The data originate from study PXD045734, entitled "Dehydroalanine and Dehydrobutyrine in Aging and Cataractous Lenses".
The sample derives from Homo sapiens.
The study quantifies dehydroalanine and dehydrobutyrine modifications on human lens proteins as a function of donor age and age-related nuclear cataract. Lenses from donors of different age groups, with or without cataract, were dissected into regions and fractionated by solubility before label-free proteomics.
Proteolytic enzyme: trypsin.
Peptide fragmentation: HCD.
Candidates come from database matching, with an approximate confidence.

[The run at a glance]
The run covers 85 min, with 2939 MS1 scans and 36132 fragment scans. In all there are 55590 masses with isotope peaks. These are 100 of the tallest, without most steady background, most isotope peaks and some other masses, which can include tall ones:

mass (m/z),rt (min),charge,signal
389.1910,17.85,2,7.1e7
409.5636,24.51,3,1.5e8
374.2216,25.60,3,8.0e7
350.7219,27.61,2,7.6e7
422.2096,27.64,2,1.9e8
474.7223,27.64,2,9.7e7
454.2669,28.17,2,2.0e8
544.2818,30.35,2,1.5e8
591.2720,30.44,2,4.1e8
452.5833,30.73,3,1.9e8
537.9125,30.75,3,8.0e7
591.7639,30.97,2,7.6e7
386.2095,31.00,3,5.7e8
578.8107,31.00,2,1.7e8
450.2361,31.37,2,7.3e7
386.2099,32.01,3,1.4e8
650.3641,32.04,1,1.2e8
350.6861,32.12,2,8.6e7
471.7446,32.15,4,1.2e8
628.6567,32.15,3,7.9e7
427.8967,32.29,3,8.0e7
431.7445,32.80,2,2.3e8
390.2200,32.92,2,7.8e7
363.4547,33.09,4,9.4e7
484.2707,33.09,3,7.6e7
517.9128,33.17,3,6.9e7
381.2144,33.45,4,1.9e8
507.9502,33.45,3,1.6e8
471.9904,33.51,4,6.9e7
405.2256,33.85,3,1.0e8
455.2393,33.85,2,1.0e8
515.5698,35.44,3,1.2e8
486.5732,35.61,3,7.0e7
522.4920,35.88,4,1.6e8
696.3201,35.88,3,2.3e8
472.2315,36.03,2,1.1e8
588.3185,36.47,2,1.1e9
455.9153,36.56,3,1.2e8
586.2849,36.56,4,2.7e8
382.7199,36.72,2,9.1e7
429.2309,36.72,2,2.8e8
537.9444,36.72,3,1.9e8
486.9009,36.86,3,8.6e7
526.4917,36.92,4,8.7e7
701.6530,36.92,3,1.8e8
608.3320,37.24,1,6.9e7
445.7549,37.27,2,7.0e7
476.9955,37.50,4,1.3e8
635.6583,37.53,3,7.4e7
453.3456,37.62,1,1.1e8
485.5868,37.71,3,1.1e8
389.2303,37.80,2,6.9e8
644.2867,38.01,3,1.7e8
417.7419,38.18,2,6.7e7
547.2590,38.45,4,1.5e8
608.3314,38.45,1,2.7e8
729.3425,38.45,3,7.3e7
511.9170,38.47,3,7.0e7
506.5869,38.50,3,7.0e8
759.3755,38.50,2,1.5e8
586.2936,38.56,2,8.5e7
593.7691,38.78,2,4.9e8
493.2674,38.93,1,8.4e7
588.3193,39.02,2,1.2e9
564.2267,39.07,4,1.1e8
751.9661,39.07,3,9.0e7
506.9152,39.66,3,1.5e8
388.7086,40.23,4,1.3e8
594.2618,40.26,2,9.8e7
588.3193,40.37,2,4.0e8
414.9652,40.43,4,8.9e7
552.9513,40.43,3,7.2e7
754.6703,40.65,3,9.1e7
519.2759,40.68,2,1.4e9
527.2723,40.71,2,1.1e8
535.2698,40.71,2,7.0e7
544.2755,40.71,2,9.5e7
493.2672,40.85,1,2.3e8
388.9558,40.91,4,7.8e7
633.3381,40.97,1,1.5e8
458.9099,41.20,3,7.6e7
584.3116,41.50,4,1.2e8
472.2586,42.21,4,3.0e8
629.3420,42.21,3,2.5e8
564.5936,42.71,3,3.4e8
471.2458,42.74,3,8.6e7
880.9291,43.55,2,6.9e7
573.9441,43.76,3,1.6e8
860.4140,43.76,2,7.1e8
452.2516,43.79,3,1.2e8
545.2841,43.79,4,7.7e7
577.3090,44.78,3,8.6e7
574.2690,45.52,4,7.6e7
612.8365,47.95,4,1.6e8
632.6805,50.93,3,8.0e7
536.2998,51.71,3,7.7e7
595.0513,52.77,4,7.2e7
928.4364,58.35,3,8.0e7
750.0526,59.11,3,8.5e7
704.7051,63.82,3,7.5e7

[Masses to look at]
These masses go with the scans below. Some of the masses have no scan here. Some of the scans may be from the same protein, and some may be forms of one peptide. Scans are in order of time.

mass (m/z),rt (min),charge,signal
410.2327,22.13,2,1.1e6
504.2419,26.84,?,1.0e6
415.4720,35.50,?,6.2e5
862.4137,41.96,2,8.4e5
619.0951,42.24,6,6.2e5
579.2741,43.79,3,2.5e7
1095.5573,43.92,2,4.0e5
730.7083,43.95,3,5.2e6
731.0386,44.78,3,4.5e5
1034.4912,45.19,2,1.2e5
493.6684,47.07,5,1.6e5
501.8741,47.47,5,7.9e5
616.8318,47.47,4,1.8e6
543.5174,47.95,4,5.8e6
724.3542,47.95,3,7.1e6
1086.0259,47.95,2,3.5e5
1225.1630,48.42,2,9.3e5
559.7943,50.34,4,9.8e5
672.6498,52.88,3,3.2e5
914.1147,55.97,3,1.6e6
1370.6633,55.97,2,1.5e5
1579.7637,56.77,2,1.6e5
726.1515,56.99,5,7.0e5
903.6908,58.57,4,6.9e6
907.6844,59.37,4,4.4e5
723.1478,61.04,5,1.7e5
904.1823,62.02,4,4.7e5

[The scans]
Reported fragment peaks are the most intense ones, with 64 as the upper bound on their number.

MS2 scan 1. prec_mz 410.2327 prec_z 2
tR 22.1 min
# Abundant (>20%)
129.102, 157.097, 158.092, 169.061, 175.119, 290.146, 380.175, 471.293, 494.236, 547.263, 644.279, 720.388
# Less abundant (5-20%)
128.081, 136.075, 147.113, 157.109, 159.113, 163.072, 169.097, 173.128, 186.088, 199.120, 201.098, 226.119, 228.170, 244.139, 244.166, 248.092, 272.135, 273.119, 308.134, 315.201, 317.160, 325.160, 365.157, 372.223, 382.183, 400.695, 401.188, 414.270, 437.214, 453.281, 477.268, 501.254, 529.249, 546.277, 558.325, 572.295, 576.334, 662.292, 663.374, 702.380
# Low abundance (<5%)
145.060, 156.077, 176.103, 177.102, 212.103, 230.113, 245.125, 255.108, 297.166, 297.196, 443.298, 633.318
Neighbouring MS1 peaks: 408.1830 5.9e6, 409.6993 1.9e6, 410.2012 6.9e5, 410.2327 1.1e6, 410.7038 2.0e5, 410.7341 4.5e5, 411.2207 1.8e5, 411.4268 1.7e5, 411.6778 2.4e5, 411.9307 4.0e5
Peak labels:
m/z 163.072: y2
m/z 477.268: y5
m/z 576.334: y6
m/z 663.374: y7
m/z 720.388: y8
m/z 157.097: b2
m/z 471.293: b5
m/z 145.060: y2-18
m/z 558.325: y6-18
m/z 702.380: y8-18
m/z 226.119: b3-18
m/z 453.281: b5-18
m/z 129.102: a2
m/z 443.298: a5
m/z 315.201: SVK internal
m/z 372.223: GSVK internal
m/z 414.270: SVKV internal
Ranking: {"VGSVKVSSG": "99%"}

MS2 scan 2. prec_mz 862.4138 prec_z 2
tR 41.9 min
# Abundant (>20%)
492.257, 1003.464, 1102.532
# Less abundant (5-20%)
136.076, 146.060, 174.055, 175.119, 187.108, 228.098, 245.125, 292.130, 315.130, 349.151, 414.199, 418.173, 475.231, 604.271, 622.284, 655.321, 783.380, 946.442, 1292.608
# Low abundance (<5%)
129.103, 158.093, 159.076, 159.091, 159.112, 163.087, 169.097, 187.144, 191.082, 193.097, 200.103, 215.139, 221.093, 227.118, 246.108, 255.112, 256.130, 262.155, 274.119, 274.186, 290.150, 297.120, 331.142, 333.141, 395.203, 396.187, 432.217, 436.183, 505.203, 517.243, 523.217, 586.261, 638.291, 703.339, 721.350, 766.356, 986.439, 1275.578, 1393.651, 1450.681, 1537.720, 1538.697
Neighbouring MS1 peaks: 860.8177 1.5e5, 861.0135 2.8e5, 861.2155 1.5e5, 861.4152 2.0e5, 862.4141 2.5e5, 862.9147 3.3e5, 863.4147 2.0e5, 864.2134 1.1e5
Peak labels:
m/z 175.119: y1
m/z 395.203: y3
m/z 492.257: y4
m/z 655.321: y5
m/z 783.380: y6
m/z 946.442: y7
m/z 1003.464: y8
m/z 1102.532: y9
m/z 1292.608: y10
m/z 1393.651: y11
m/z 1450.681: y12
m/z 1537.720: y13
m/z 187.108: b2
m/z 622.284: b6
m/z 721.350: b7
m/z 158.093: y1-17
m/z 475.231: y4-17
m/z 638.291: y5-17
m/z 766.356: y6-17
m/z 986.439: y8-17
m/z 1275.578: y10-17
m/z 169.097: b2-18
m/z 256.130: b3-18
m/z 414.199: b5-18
m/z 604.271: b6-18
m/z 703.339: b7-18
m/z 159.112: a2
m/z 159.076: GT internal
m/z 193.097: GY-28 internal
m/z 221.093: GY internal
m/z 228.098: SGT-18 internal
m/z 246.108: SGT internal
m/z 262.155: W(+3.99)V-28 internal
m/z 274.119: TW(+3.99)-18 internal
m/z 290.150: W(+3.99)V internal
m/z 292.130: TW(+3.99) internal
m/z 331.142: GTW(+3.99)-18 internal
m/z 333.141: SSGT internal
m/z 349.151: GTW(+3.99) internal
m/z 436.183: SGTW(+3.99) internal
m/z 136.076: immonium Y
m/z 159.091: immonium W
Ranking: {"VSSGTW(+3.99)VGYQYPGYR": "90%"}

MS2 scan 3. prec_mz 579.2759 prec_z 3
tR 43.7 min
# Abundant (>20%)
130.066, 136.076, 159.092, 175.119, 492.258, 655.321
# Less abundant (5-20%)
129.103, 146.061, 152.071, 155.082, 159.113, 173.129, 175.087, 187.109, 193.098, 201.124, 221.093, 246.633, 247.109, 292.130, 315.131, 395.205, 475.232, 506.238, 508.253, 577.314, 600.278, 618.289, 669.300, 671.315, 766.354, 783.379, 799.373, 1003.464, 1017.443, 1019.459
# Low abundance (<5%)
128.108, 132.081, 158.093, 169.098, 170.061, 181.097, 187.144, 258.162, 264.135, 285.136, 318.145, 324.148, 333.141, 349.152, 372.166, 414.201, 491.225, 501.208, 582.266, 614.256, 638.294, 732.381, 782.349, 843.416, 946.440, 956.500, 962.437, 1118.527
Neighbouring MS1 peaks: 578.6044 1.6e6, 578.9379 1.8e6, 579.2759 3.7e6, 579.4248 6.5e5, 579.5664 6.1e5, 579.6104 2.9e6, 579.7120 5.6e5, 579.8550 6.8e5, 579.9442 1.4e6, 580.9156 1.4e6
Peak labels: nothing assigned
Ranking: no peptide assigned

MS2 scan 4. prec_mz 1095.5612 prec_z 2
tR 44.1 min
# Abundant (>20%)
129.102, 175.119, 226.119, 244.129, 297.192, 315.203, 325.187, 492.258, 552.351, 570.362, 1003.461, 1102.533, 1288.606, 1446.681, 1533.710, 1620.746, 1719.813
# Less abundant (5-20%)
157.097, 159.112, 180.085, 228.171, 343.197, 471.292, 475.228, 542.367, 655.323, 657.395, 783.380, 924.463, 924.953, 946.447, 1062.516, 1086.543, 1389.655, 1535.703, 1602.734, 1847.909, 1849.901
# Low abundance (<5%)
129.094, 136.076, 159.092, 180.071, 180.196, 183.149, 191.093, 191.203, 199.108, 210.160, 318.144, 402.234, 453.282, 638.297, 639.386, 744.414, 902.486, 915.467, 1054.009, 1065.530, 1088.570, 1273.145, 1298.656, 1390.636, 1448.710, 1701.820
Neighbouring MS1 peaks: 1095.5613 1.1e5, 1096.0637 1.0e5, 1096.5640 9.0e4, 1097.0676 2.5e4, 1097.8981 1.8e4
Compared with scan 1, this peptide measures about 1370.66 Da heavier. Recurring here: scan 1's b2 and b5. Shifted by that mass: that scan's y2 to 1533.710 (y13 here), y5 to 1847.909 (y16 here).
Peak labels:
m/z 175.119: y1
m/z 492.258: y4
m/z 655.323: y5
m/z 783.380: y6
m/z 946.447: y7
m/z 1003.461: y8
m/z 1102.533: y9
m/z 1288.606: y10
m/z 1389.655: y11
m/z 1446.681: y12
m/z 1533.710: y13
m/z 1620.746: y14
m/z 1719.813: y15
m/z 1847.909: y16
m/z 924.463: y16(2+)
m/z 157.097: b2
m/z 244.129: b3
m/z 343.197: b4
m/z 471.292: b5
m/z 570.362: b6
m/z 657.395: b7
m/z 902.486: b10
m/z 1088.570: b11
m/z 475.228: y4-17
m/z 638.297: y5-17
m/z 1602.734: y14-18
m/z 226.119: b3-18
m/z 325.187: b4-18
m/z 453.282: b5-18
m/z 552.351: b6-18
m/z 639.386: b7-18
m/z 129.102: a2
m/z 315.203: a4
m/z 542.367: a6
m/z 1086.543: parent-18(2+)
m/z 228.171: VK internal
m/z 318.144: YPG internal
m/z 402.234: KVSS internal
m/z 136.076: immonium Y
m/z 159.092: immonium W
Ranking: {"VGSVKVSSGTWVGYQYPGYR": "99%"}

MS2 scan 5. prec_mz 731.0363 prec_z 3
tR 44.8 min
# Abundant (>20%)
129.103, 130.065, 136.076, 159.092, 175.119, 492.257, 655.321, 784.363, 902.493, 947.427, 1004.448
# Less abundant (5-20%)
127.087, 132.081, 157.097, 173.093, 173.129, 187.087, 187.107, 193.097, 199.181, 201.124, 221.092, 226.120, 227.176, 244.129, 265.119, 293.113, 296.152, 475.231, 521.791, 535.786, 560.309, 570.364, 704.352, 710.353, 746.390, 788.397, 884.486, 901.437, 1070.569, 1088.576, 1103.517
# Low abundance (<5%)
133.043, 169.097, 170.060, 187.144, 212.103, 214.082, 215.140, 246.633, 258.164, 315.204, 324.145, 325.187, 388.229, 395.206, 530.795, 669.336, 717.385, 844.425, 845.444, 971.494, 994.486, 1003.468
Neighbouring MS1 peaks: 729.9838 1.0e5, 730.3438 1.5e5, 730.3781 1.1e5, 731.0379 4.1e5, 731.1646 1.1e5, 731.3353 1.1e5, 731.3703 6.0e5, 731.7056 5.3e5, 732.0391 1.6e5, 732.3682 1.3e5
Relative to scan 4, the neutral mass is about 0.98 Da heavier. The peaks in common include that scan's b2, b3, b6, b10, b11, y1, y4 and y5. Shifted by that mass: scan 4's y6 to 784.363, y7 to 947.427, y8 to 1004.448, y9 to 1103.517.
Peak labels:
m/z 175.119: y1
m/z 395.206: y3
m/z 492.257: y4
m/z 246.633: y4(2+)
m/z 655.321: y5
m/z 784.363: y6
m/z 947.427: y7
m/z 1004.448: y8
m/z 1103.517: y9
m/z 157.097: b2
m/z 244.129: b3
m/z 570.364: b6
m/z 902.493: b10
m/z 1088.576: b11
m/z 475.231: y4-17
m/z 226.120: b3-18
m/z 325.187: b4-18
m/z 884.486: b10-18
m/z 1070.569: b11-18
m/z 535.786: b11-18(2+)
m/z 129.103: a2
m/z 169.097: SV-18 internal
m/z 187.107: SV internal
m/z 193.097: GY-28 internal
m/z 221.092: GY internal
m/z 265.119: YQ(+0.98)-28 internal
m/z 293.113: YQ(+0.98) internal
m/z 315.204: SVK internal
m/z 136.076: immonium Y
m/z 159.092: immonium W
Ranking: {"VGSVKVSSGTWVGYQ(+0.98)YPGYR": "99%"}

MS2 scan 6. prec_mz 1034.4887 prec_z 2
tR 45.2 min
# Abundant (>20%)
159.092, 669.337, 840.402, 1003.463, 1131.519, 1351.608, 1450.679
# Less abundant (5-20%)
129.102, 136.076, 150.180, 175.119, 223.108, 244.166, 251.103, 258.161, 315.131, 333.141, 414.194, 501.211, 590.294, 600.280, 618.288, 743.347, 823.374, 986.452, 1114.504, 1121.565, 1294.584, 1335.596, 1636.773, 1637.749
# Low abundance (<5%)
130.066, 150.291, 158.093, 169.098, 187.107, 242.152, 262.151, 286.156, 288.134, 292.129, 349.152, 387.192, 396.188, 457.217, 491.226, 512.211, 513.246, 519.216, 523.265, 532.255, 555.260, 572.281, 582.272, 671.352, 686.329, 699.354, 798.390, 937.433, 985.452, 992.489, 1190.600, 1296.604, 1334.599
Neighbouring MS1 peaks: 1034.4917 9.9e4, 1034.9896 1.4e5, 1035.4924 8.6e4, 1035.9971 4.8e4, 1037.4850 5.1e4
Peak labels:
m/z 523.265: y4
m/z 686.329: y5
m/z 743.347: y6
m/z 840.402: y7
m/z 1003.463: y8
m/z 1131.519: y9
m/z 1294.584: y10
m/z 1351.608: y11
m/z 1450.679: y12
m/z 1636.773: y13
m/z 187.107: b2
m/z 618.288: b6
m/z 937.433: b9
m/z 292.129: y2-18
m/z 349.152: y3-18
m/z 823.374: y7-17
m/z 986.452: y8-17
m/z 1114.504: y9-17
m/z 1334.599: y11-17
m/z 169.098: b2-18
m/z 414.194: b5-18
m/z 600.280: b6-18
m/z 699.354: b7-18
m/z 590.294: a6
m/z 258.161: WV-28 internal
m/z 286.156: WV internal
m/z 288.134: TW internal
m/z 333.141: SSGT internal
m/z 512.211: GYQY internal
m/z 136.076: immonium Y
m/z 159.092: immonium W
Ranking: {"VSSGTWVGYQYPGYRGYQ": "99%"}

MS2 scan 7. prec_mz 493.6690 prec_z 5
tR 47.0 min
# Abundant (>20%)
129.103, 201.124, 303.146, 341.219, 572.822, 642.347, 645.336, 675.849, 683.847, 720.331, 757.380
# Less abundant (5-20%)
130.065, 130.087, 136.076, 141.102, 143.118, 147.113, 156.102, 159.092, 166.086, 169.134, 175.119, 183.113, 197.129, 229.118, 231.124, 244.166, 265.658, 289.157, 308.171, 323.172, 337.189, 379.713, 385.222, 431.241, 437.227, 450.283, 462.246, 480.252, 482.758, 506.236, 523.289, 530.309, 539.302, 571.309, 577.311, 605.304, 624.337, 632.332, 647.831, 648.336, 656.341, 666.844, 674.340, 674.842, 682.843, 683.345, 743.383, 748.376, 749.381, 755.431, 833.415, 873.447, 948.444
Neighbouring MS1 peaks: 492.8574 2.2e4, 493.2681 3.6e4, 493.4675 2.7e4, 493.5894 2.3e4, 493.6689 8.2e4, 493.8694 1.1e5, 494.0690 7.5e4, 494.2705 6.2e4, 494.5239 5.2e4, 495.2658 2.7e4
Peak labels: nothing assigned
Ranking: no reliable match

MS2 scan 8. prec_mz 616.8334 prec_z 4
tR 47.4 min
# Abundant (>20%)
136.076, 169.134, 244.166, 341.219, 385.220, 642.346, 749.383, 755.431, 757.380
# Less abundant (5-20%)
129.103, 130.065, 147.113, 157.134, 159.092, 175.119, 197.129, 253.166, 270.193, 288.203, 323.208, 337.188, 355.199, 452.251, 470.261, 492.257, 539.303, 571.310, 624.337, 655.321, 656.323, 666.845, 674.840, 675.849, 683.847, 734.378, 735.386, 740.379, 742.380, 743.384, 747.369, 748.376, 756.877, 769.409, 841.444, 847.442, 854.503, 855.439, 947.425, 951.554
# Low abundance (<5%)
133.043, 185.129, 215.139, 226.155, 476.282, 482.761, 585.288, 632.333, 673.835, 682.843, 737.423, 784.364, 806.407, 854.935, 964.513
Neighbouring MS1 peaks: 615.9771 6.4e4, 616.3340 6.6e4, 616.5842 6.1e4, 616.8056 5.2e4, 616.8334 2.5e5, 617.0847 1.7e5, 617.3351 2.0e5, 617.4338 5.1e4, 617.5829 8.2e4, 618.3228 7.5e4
Peak labels: nothing assigned
Ranking: none found

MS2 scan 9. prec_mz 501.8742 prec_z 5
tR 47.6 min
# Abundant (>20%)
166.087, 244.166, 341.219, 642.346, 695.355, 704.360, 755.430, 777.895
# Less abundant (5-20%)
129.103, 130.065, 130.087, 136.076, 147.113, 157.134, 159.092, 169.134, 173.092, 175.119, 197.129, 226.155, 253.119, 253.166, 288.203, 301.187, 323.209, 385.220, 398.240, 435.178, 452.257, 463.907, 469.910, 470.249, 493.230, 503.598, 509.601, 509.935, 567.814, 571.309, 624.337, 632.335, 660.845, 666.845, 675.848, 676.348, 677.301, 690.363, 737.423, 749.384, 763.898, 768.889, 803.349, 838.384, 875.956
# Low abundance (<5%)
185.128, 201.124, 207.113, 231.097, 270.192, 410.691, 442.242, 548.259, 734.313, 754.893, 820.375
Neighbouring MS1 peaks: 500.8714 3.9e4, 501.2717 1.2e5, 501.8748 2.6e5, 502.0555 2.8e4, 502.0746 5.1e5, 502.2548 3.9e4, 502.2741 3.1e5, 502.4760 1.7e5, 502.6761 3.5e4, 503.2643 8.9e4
Peak labels:
m/z 147.113: y1
m/z 244.166: y2
m/z 341.219: y3
m/z 571.309: y5
m/z 642.346: y6
m/z 755.430: y7
m/z 270.192: b2
m/z 385.220: b3
m/z 567.814: b8(2+)
m/z 632.335: b9(2+)
m/z 660.845: b10(2+)
m/z 704.360: b11(2+)
m/z 469.910: b11(3+)
m/z 777.895: b12(2+)
m/z 875.956: b14(2+)
m/z 129.103: y1-18
m/z 130.087: y1-17
m/z 226.155: y2-18
m/z 323.209: y3-18
m/z 624.337: y6-18
m/z 737.423: y7-18
m/z 253.166: b2-17
m/z 695.355: b11-18(2+)
m/z 768.889: b12-18(2+)
m/z 157.134: LA-28 internal
m/z 169.134: PV-28 internal
m/z 173.092: AT internal
m/z 185.128: LA internal
m/z 197.129: PV internal
m/z 231.097: TE internal
m/z 159.092: immonium W
m/z 470.249: b11(3+) 13C
Ranking: {"LRDK(+57.02)QWHLEGSFPVLATEPPK": "35%", "LRDKQWH(+57.02)LEGSFPVLATEPPK": "25%", "LRD(+57.02)KQWHLEGSFPVLATEPPK": "10%", "another sequence or form": "30%"}
Too few site-determining ions to place the modification firmly.

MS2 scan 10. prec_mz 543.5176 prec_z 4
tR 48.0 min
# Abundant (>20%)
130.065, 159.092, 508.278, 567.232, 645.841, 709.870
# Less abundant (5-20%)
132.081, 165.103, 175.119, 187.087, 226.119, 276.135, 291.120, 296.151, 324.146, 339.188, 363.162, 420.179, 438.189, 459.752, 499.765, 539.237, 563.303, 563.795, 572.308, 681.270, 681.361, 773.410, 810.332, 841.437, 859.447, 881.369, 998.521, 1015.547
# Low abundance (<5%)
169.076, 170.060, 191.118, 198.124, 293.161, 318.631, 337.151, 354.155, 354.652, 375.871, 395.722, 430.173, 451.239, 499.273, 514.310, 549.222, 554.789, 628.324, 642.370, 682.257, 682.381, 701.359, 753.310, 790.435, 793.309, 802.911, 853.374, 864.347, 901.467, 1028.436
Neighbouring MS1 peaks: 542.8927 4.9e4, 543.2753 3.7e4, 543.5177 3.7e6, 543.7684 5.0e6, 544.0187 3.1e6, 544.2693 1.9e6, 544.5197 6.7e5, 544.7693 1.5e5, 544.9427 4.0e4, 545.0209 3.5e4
Peak labels:
m/z 175.119: y1
m/z 790.435: y6
m/z 395.722: y6(2+)
m/z 459.752: y7(2+)
m/z 1015.547: y8
m/z 508.278: y8(2+)
m/z 339.188: y8(3+)
m/z 572.308: y9(2+)
m/z 645.841: y10(2+)
m/z 681.361: y11(2+)
m/z 709.870: y12(2+)
m/z 802.911: y13(2+)
m/z 324.146: b2
m/z 438.189: b3
m/z 567.232: b4
m/z 753.310: b5
m/z 810.332: b6
m/z 881.369: b7
m/z 1028.436: b8
m/z 514.310: y4-17
m/z 642.370: y5-17
m/z 773.410: y6-17
m/z 901.467: y7-17
m/z 451.239: y7-17(2+)
m/z 998.521: y8-17
m/z 499.273: y8-18(2+)
m/z 499.765: y8-17(2+)
m/z 563.303: y9-18(2+)
m/z 563.795: y9-17(2+)
m/z 701.359: y12-17(2+)
m/z 420.179: b3-18
m/z 549.222: b4-18
m/z 793.309: b6-17
m/z 864.347: b7-17
m/z 296.151: a2
m/z 539.237: a4
m/z 853.374: a7
m/z 198.124: QP-28 internal
m/z 226.119: QP internal
m/z 276.135: FQ internal
m/z 430.173: WNE internal
m/z 159.092: immonium W
Ranking: {"HWNEWGAFQPQMQSLRR": "99%"}

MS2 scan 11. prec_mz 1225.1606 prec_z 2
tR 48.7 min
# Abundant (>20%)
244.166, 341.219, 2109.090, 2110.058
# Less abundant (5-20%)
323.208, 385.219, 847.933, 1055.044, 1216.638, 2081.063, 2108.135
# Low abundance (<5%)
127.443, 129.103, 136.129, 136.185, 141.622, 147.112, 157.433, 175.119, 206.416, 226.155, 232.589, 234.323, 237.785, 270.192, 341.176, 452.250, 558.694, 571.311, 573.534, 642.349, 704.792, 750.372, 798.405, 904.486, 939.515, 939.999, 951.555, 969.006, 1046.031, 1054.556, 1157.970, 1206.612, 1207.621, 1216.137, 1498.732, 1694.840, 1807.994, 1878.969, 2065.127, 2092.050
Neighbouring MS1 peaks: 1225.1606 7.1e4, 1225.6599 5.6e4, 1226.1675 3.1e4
Peak labels:
m/z 147.112: y1
m/z 244.166: y2
m/z 341.219: y3
m/z 571.311: y5
m/z 951.555: y9
m/z 969.006: y17(2+)
m/z 270.192: b2
m/z 385.219: b3
m/z 642.349: b5
m/z 1207.621: b9
m/z 1498.732: b12
m/z 798.405: b13(2+)
m/z 1694.840: b14
m/z 847.933: b14(2+)
m/z 904.486: b15(2+)
m/z 1878.969: b16
m/z 939.999: b16(2+)
m/z 2109.090: b18
m/z 1055.044: b18(2+)
m/z 129.103: y1-18
m/z 226.155: y2-18
m/z 323.208: y3-18
m/z 452.250: y4-18
m/z 2092.050: b18-17
m/z 1046.031: b18-18(2+)
m/z 1216.137: parent-18(2+)
m/z 1216.638: parent-17(2+)
Ranking: {"LRDKQ(+0.98)WHLEGSFPVLATEPPK": "75%", "another sequence or form": "25%"}

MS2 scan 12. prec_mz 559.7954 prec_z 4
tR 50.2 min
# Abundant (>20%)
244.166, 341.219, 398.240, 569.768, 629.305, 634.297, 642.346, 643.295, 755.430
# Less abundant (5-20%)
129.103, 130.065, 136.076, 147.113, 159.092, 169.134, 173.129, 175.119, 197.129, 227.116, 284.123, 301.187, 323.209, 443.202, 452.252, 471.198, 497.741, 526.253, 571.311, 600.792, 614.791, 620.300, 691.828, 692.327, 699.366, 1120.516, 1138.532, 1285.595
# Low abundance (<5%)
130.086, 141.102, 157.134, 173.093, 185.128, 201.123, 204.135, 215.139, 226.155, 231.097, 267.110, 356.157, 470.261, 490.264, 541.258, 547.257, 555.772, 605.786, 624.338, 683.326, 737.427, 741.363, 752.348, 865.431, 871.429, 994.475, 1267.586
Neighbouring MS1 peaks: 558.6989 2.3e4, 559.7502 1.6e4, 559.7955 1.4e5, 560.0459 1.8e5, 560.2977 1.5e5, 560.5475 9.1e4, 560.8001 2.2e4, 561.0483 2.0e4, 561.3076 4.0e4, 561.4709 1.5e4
Peak labels:
m/z 147.113: y1
m/z 244.166: y2
m/z 341.219: y3
m/z 470.261: y4
m/z 571.311: y5
m/z 642.346: y6
m/z 755.430: y7
m/z 752.348: b5
m/z 865.431: b6
m/z 994.475: b7
m/z 497.741: b7(2+)
m/z 526.253: b8(2+)
m/z 1138.532: b9
m/z 569.768: b9(2+)
m/z 1285.595: b10
m/z 691.828: b11(2+)
m/z 741.363: b12(2+)
m/z 129.103: y1-18
m/z 130.086: y1-17
m/z 226.155: y2-18
m/z 323.209: y3-18
m/z 452.252: y4-18
m/z 624.338: y6-18
m/z 284.123: b2-17
m/z 1120.516: b9-18
m/z 1267.586: b10-18
m/z 634.297: b10-18(2+)
m/z 157.134: LA-28 internal
m/z 169.134: PV-28 internal
m/z 173.093: AT internal
m/z 185.128: LA internal
m/z 197.129: PV internal
m/z 231.097: TE internal
m/z 159.092: immonium W
m/z 692.327: b11(2+) 13C
Ranking: {"DK(+57.02)QWHLEGSFPVLATEPPK": "25%", "(+57.02)-DKQWHLEGSFPVLATEPPK": "25%", "DKQWH(+57.02)LEGSFPVLATEPPK": "15%", "D(+57.02)KQWHLEGSFPVLATEPPK": "10%", "another sequence or form": "25%"}
Too few site-determining ions to place the modification firmly.

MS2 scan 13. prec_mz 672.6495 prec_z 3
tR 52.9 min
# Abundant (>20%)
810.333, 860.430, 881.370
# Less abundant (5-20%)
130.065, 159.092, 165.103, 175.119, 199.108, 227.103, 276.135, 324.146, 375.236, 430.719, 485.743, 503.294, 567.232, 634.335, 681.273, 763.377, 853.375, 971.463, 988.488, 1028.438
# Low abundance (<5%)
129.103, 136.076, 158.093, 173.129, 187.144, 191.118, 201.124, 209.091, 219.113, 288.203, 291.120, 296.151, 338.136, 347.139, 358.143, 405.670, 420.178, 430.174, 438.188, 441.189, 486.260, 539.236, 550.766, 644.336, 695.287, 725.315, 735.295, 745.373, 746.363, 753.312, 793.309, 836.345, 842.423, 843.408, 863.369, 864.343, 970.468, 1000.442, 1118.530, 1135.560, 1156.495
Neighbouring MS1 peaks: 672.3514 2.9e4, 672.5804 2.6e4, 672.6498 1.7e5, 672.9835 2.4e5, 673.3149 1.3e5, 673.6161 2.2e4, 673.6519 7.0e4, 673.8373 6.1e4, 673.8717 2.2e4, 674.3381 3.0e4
Against scan 10, this peptide measures about 155.11 Da lighter. Recurring here: scan 10's b2, b3, b4, b5, b6, b7, b8 and y1. Shifted by that mass, divided by the ion's charge: scan 10's y8 to 860.430 (y7 here), y8(2+) to 430.719 (y7(2+) here).
Peak labels:
m/z 175.119: y1
m/z 288.203: y2
m/z 375.236: y3
m/z 503.294: y4
m/z 634.335: y5
m/z 763.377: y6
m/z 860.430: y7
m/z 430.719: y7(2+)
m/z 988.488: y8
m/z 1135.560: y9
m/z 324.146: b2
m/z 438.188: b3
m/z 567.232: b4
m/z 753.312: b5
m/z 810.333: b6
m/z 405.670: b6(2+)
m/z 881.370: b7
m/z 441.189: b7(2+)
m/z 1028.438: b8
m/z 1156.495: b9
m/z 158.093: y1-17
m/z 745.373: y6-18
m/z 842.423: y7-18
m/z 843.408: y7-17
m/z 971.463: y8-17
m/z 485.743: y8-18(2+)
m/z 1118.530: y9-17
m/z 420.178: b3-18
m/z 735.295: b5-18
m/z 793.309: b6-17
m/z 864.343: b7-17
m/z 296.151: a2
m/z 539.236: a4
m/z 725.315: a5
m/z 853.375: a7
m/z 1000.442: a8
m/z 173.129: SL-28 internal
m/z 191.118: AF-28 internal
m/z 199.108: PQ(+0.98)-28 internal
m/z 201.124: SL internal
m/z 219.113: AF internal
m/z 227.103: PQ(+0.98) internal
m/z 276.135: FQ internal
m/z 347.139: MQS internal
m/z 358.143: PQ(+0.98)M internal
m/z 430.174: WNE internal
m/z 159.092: immonium W
Ranking: {"HWNEWGAFQPQ(+0.98)MQSLR": "99%"}

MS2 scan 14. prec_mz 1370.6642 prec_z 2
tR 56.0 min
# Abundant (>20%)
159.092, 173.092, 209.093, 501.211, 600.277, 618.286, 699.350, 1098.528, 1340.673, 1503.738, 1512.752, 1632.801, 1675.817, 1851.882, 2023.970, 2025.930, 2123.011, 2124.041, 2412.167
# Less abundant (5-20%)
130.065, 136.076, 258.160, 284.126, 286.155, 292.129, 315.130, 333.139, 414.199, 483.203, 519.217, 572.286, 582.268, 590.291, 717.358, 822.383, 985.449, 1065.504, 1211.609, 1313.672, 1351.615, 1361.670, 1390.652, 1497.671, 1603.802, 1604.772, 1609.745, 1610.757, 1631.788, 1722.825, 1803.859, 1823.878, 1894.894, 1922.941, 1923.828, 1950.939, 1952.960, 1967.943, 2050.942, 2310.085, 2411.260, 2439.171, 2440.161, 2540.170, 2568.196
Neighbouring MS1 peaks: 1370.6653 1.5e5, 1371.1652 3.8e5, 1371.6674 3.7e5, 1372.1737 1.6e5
Compared with scan 6, the neutral mass is about 672.35 Da heavier. Shared peaks include that scan's b6. Shifted by that mass: that scan's y7 to 1512.752 (y13 here), y8 to 1675.817 (y14 here), y9 to 1803.859 (y15 here), y11 to 2023.970 (y17 here), y12 to 2123.011 (y18 here).
Peak labels:
m/z 173.092: y2
m/z 1512.752: y13
m/z 1675.817: y14
m/z 1803.859: y15
m/z 2023.970: y17
m/z 2123.011: y18
m/z 618.286: b6
m/z 717.358: b7
m/z 1065.504: b10
m/z 2439.171: b21
m/z 2568.196: b22
m/z 284.126: y3-18
m/z 1340.673: y11-18
m/z 414.199: b5-18
m/z 600.277: b6-18
m/z 699.350: b7-18
m/z 590.291: a6
m/z 1361.670: parent-18(2+)
m/z 258.160: WV-28 internal
m/z 286.155: WV internal
m/z 292.129: YQ internal
m/z 333.139: SSGT internal
m/z 136.076: immonium Y
m/z 159.092: immonium W
m/z 2440.161: b21 13C
Ranking: {"VSSGTWVGYQYPGYRGYQYLLEPG": "90%"}

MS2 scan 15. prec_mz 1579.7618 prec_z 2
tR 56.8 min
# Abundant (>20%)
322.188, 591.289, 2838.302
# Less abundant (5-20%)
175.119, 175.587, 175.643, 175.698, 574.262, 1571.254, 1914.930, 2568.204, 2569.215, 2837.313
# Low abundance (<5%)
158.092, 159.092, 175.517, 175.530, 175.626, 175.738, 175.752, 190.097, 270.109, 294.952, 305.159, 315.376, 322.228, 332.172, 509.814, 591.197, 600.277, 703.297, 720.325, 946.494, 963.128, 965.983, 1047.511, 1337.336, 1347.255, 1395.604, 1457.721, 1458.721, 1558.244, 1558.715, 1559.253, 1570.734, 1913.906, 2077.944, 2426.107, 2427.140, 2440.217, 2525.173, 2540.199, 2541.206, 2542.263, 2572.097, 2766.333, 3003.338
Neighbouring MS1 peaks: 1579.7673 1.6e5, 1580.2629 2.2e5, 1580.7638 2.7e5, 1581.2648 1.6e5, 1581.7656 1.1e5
Against scan 14, this peptide measures about 418.20 Da heavier. Recurring here: that scan's b22. Shifted by that mass: scan 14's y2 to 591.289 (y5 here), y18 to 2541.206 (y21 here).
Peak labels:
m/z 175.119: y1
m/z 322.188: y2
m/z 591.289: y5
m/z 720.325: y6
m/z 946.494: y8
m/z 1457.721: y12
m/z 965.983: y16(2+)
m/z 1047.511: y17(2+)
m/z 2541.206: y21
m/z 2568.204: b22
m/z 2837.313: b25
m/z 158.092: y1-17
m/z 305.159: y2-17
m/z 574.262: y5-17
m/z 703.297: y6-17
m/z 1913.906: y16-17
m/z 600.277: b6-18
m/z 1570.734: parent-18(2+)
m/z 1571.254: parent-17(2+)
m/z 270.109: PGD internal
m/z 159.092: immonium W
m/z 1458.721: y12 13C
m/z 2569.215: b22 13C
m/z 2838.302: b25 13C
Ranking: {"VSSGTWVGYQYPGYRGYQYLLEPGDFR": "90%"}

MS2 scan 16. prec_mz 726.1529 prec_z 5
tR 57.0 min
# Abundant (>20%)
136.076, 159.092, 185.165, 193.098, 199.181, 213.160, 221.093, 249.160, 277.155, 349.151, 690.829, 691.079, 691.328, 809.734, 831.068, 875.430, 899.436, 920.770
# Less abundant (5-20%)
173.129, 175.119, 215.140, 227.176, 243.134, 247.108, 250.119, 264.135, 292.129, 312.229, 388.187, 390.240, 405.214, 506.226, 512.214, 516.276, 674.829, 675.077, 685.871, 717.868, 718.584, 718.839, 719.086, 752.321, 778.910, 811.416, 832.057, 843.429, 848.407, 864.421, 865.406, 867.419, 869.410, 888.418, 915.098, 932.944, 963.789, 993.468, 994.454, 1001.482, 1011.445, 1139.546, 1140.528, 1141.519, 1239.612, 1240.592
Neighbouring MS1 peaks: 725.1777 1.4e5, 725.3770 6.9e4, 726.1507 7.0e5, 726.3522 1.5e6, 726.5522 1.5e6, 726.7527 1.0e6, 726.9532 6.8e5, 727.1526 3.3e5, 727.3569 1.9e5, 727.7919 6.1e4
Peak labels:
m/z 175.119: y1
m/z 516.276: y8(2+)
m/z 717.868: y12(2+)
m/z 875.430: y14(2+)
m/z 932.944: y15(2+)
m/z 831.068: y19(3+)
m/z 869.410: y20(3+)
m/z 888.418: y21(3+)
m/z 920.770: y22(3+)
m/z 963.789: y23(3+)
m/z 1001.482: y24(3+)
m/z 221.093: b2
m/z 349.151: b3
m/z 512.214: b4
m/z 867.419: b7
m/z 685.871: y12-64(2+)
m/z 843.429: y14-64(2+)
m/z 193.098: a2
m/z 199.181: LL-28 internal
m/z 215.140: LE-28 internal
m/z 227.176: LL internal
m/z 243.134: LE internal
m/z 249.160: YL-28 internal
m/z 264.135: YQ-28 internal
m/z 277.155: YL internal
m/z 292.129: YQ internal
m/z 390.240: YLL internal
m/z 405.214: QYL internal
m/z 136.076: immonium Y
m/z 159.092: immonium W
Ranking: {"GYQYLLEPGDFRHWN(+0.98)EWGAFQPQM(+15.99)QSLRR": "75%", "GYQYLLEPGDFRHWNEWGAFQPQM(+15.99)QSLRR as its M+1 isotope": "10%", "another sequence or form": "15%"}
A deamidated peptide is hard to tell from a heavier isotope of the unmodified one.

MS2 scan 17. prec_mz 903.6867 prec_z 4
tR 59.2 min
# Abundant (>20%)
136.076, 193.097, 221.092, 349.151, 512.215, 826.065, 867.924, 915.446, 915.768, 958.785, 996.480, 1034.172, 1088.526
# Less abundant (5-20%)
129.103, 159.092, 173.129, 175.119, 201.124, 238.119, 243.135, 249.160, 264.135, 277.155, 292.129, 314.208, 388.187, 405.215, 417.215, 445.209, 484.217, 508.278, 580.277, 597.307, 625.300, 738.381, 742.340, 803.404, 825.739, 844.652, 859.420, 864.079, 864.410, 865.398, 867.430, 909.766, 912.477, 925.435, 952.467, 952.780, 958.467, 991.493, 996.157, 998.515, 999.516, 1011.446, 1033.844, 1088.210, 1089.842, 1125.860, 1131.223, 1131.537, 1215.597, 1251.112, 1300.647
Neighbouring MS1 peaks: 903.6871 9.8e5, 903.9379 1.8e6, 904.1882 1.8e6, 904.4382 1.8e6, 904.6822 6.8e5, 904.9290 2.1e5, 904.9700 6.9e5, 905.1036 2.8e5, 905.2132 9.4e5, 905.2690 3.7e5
Peak labels:
m/z 175.119: y1
m/z 508.278: y8(2+)
m/z 803.404: y13(2+)
m/z 867.924: y14(2+)
m/z 925.435: y15(2+)
m/z 826.065: y19(3+)
m/z 864.410: y20(3+)
m/z 915.768: y22(3+)
m/z 958.785: y23(3+)
m/z 996.480: y24(3+)
m/z 1034.172: y25(3+)
m/z 1088.526: y26(3+)
m/z 1131.223: y27(3+)
m/z 221.092: b2
m/z 349.151: b3
m/z 512.215: b4
m/z 625.300: b5
m/z 738.381: b6
m/z 867.430: b7
m/z 998.515: y8-17
m/z 859.420: y14-17(2+)
m/z 193.097: a2
m/z 484.217: a4
m/z 597.307: a5
m/z 173.129: SL-28 internal
m/z 201.124: SL internal
m/z 243.135: LE internal
m/z 249.160: YL-28 internal
m/z 264.135: YQ-28 internal
m/z 277.155: YL internal
m/z 292.129: YQ internal
m/z 405.215: QYL internal
m/z 445.209: AFQ(+0.98)P internal
m/z 136.076: immonium Y
m/z 159.092: immonium W
m/z 999.516: y8-17 13C
Ranking: {"GYQYLLEPGDFRHWN(+0.98)EWGAFQ(+0.98)PQMQSLRR": "70%", "GYQYLLEPGDFRHWNEWGAFQ(+0.98)PQMQSLRR as its M+1 isotope": "15%", "another sequence or form": "15%"}
A deamidated peptide is hard to tell from a heavier isotope of the unmodified one.

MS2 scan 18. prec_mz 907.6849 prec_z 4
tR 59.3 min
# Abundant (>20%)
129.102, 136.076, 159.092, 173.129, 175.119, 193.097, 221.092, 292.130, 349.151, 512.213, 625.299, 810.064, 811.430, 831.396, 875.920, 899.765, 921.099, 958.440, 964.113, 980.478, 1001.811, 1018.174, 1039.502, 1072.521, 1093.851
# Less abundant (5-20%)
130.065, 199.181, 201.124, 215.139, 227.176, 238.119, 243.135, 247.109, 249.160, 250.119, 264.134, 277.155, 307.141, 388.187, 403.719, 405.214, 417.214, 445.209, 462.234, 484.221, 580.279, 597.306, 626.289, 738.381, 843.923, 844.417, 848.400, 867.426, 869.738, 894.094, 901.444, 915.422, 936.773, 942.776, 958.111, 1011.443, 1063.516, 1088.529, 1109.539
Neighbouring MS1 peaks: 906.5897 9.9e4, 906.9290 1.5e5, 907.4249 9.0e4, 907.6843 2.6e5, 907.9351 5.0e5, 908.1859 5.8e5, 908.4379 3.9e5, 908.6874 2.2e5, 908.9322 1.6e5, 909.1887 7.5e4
Peak labels:
m/z 175.119: y1
m/z 403.719: y6(2+)
m/z 875.920: y14(2+)
m/z 221.092: b2
m/z 349.151: b3
m/z 512.213: b4
m/z 625.299: b5
m/z 738.381: b6
m/z 867.426: b7
m/z 843.923: y14-64(2+)
m/z 193.097: a2
m/z 484.221: a4
m/z 597.306: a5
m/z 405.214: QYL internal
m/z 136.076: immonium Y
m/z 159.092: immonium W
m/z 844.417: y14-64(2+) 13C
Ranking: {"GYQYLLEPGDFRHWNEWGAFQPQ(+0.98)M(+15.99)QSLRR as its M+1 isotope": "40%", "GYQYLLEPGDFRHWN(+0.98)EWGAFQPQ(+0.98)M(+15.99)QSLRR": "20%", "GYQYLLEPGDFRHWN(+0.98)EWGAFQPQM(+15.99)QSLRR as its M+1 isotope": "10%", "GYQYLLEPGDFRHWN(+0.98)EWGAFQ(+0.98)PQM(+15.99)QSLRR": "10%", "another sequence or form": "20%"}

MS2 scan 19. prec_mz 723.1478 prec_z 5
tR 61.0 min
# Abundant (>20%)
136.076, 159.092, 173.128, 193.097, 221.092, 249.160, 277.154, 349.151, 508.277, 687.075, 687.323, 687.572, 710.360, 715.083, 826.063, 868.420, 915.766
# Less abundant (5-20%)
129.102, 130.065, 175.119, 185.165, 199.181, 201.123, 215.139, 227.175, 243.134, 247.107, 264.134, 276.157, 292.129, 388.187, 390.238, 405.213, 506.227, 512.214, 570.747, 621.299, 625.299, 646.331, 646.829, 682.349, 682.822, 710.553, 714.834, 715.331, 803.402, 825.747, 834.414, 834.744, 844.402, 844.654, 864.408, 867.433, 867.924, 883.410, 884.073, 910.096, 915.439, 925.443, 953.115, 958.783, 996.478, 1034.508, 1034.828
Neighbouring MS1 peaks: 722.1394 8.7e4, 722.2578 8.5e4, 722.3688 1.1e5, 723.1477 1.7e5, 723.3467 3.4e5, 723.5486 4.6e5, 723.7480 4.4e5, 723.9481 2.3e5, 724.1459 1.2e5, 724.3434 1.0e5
Peak labels:
m/z 175.119: y1
m/z 508.277: y8(2+)
m/z 646.331: y10(2+)
m/z 710.360: y12(2+)
m/z 803.402: y13(2+)
m/z 867.924: y14(2+)
m/z 925.443: y15(2+)
m/z 826.063: y19(3+)
m/z 864.408: y20(3+)
m/z 883.410: y21(3+)
m/z 915.766: y22(3+)
m/z 958.783: y23(3+)
m/z 996.478: y24(3+)
m/z 221.092: b2
m/z 349.151: b3
m/z 512.214: b4
m/z 625.299: b5
m/z 867.433: b7
m/z 193.097: a2
m/z 173.128: SL-28 internal
m/z 199.181: LL-28 internal
m/z 201.123: SL internal
m/z 215.139: LE-28 internal
m/z 227.175: LL internal
m/z 243.134: LE internal
m/z 249.160: YL-28 internal
m/z 264.134: YQ-28 internal
m/z 277.154: YL internal
m/z 292.129: YQ internal
m/z 390.238: YLL internal
m/z 405.213: QYL internal
m/z 136.076: immonium Y
m/z 159.092: immonium W
m/z 646.829: y10(2+) 13C
m/z 868.420: y14(2+) 13C
Ranking: {"GYQYLLEPGDFRHWN(+0.98)EWGAFQ(+0.98)PQMQSLRR": "80%", "GYQYLLEPGDFRHWNEWGAFQ(+0.98)PQMQSLRR as its M+1 isotope": "5%"}
A deamidated peptide is hard to tell from a heavier isotope of the unmodified one.

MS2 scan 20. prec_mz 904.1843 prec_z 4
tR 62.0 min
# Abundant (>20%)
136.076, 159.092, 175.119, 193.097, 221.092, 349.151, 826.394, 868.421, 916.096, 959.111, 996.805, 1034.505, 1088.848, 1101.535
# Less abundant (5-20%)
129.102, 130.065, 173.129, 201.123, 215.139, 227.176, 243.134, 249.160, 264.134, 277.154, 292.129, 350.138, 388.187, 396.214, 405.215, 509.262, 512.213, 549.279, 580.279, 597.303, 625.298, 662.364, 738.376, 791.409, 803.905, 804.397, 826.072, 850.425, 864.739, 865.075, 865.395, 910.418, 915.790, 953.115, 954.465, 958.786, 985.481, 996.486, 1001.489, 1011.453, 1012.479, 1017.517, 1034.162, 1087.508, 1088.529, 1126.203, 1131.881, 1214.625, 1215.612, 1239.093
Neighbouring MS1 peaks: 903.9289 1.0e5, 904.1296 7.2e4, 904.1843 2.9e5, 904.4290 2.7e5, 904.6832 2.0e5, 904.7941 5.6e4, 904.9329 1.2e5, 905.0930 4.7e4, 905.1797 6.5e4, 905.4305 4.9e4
Peak labels:
m/z 175.119: y1
m/z 865.075: y20(3+)
m/z 1131.881: y27(3+)
m/z 221.092: b2
m/z 349.151: b3
m/z 512.213: b4
m/z 625.298: b5
m/z 738.376: b6
m/z 193.097: a2
m/z 597.303: a5
m/z 405.215: QYL internal
m/z 136.076: immonium Y
m/z 159.092: immonium W
Ranking: {"GYQYLLEPGDFRHW(+3.99)NEWGAFQPQMQSLRR": "15%", "GYQYLLEPGDFRHWNEW(+3.99)GAFQPQMQSLRR": "15%", "another sequence or form": "70%"}
Too few site-determining ions to place the modification firmly.

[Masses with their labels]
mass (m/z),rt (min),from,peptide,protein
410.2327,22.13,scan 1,VGSVKVSSG,CRYBB1
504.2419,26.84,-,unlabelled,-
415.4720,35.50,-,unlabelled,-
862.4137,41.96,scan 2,VSSGTW(+3.99)VGYQYPGYR,CRYBB1
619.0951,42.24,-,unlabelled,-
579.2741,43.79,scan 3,unlabelled,-
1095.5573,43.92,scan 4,VGSVKVSSGTWVGYQYPGYR,CRYBB1
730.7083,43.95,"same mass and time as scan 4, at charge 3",VGSVKVSSGTWVGYQYPGYR,CRYBB1
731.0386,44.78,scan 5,VGSVKVSSGTWVGYQ(+0.98)YPGYR,CRYBB1
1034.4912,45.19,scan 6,VSSGTWVGYQYPGYRGYQ,CRYBB1
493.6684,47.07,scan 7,unlabelled,-
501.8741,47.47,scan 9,LRDK(+57.02)QWHLEGSFPVLATEPPK (only a guess),"CRYBB1, if the peptide is right"
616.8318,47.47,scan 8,unlabelled,-
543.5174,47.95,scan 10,HWNEWGAFQPQMQSLRR,CRYBB1
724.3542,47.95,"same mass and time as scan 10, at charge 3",HWNEWGAFQPQMQSLRR,CRYBB1
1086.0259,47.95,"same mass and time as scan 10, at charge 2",HWNEWGAFQPQMQSLRR,CRYBB1
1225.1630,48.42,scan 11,LRDKQ(+0.98)WHLEGSFPVLATEPPK (uncertain),"CRYBB1, if the peptide is right"
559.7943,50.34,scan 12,DK(+57.02)QWHLEGSFPVLATEPPK (only a guess),"CRYBB1, if the peptide is right"
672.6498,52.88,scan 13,HWNEWGAFQPQ(+0.98)MQSLR,CRYBB1
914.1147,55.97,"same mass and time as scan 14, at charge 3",VSSGTWVGYQYPGYRGYQYLLEPG,CRYBB1
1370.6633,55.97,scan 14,VSSGTWVGYQYPGYRGYQYLLEPG,CRYBB1
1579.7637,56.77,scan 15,VSSGTWVGYQYPGYRGYQYLLEPGDFR,CRYBB1
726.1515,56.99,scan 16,GYQYLLEPGDFRHWN(+0.98)EWGAFQPQM(+15.99)QSLRR (uncertain),CRYBB1
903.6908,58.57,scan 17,GYQYLLEPGDFRHWN(+0.98)EWGAFQ(+0.98)PQMQSLRR (uncertain),CRYBB1
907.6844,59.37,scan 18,GYQYLLEPGDFRHWNEWGAFQPQ(+0.98)M(+15.99)QSLRR as its M+1 isotope (only a guess),"CRYBB1, if the peptide is right"
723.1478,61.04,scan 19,GYQYLLEPGDFRHWN(+0.98)EWGAFQ(+0.98)PQMQSLRR (uncertain),CRYBB1
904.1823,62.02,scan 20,GYQYLLEPGDFRHW(+3.99)NEWGAFQPQMQSLRR (only a guess),"CRYBB1, if the peptide is right"

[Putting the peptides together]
- Scans 1, 2, 4, 5, 6, 10, 13, 14, 15, 16, 17 and 19: 9 peptides of Beta-crystallin B1 (CRYBB1, P53674). These scans cover residues 183-231 of its 252 residues. Scans 9, 11, 12, 18 and 20 may belong here too.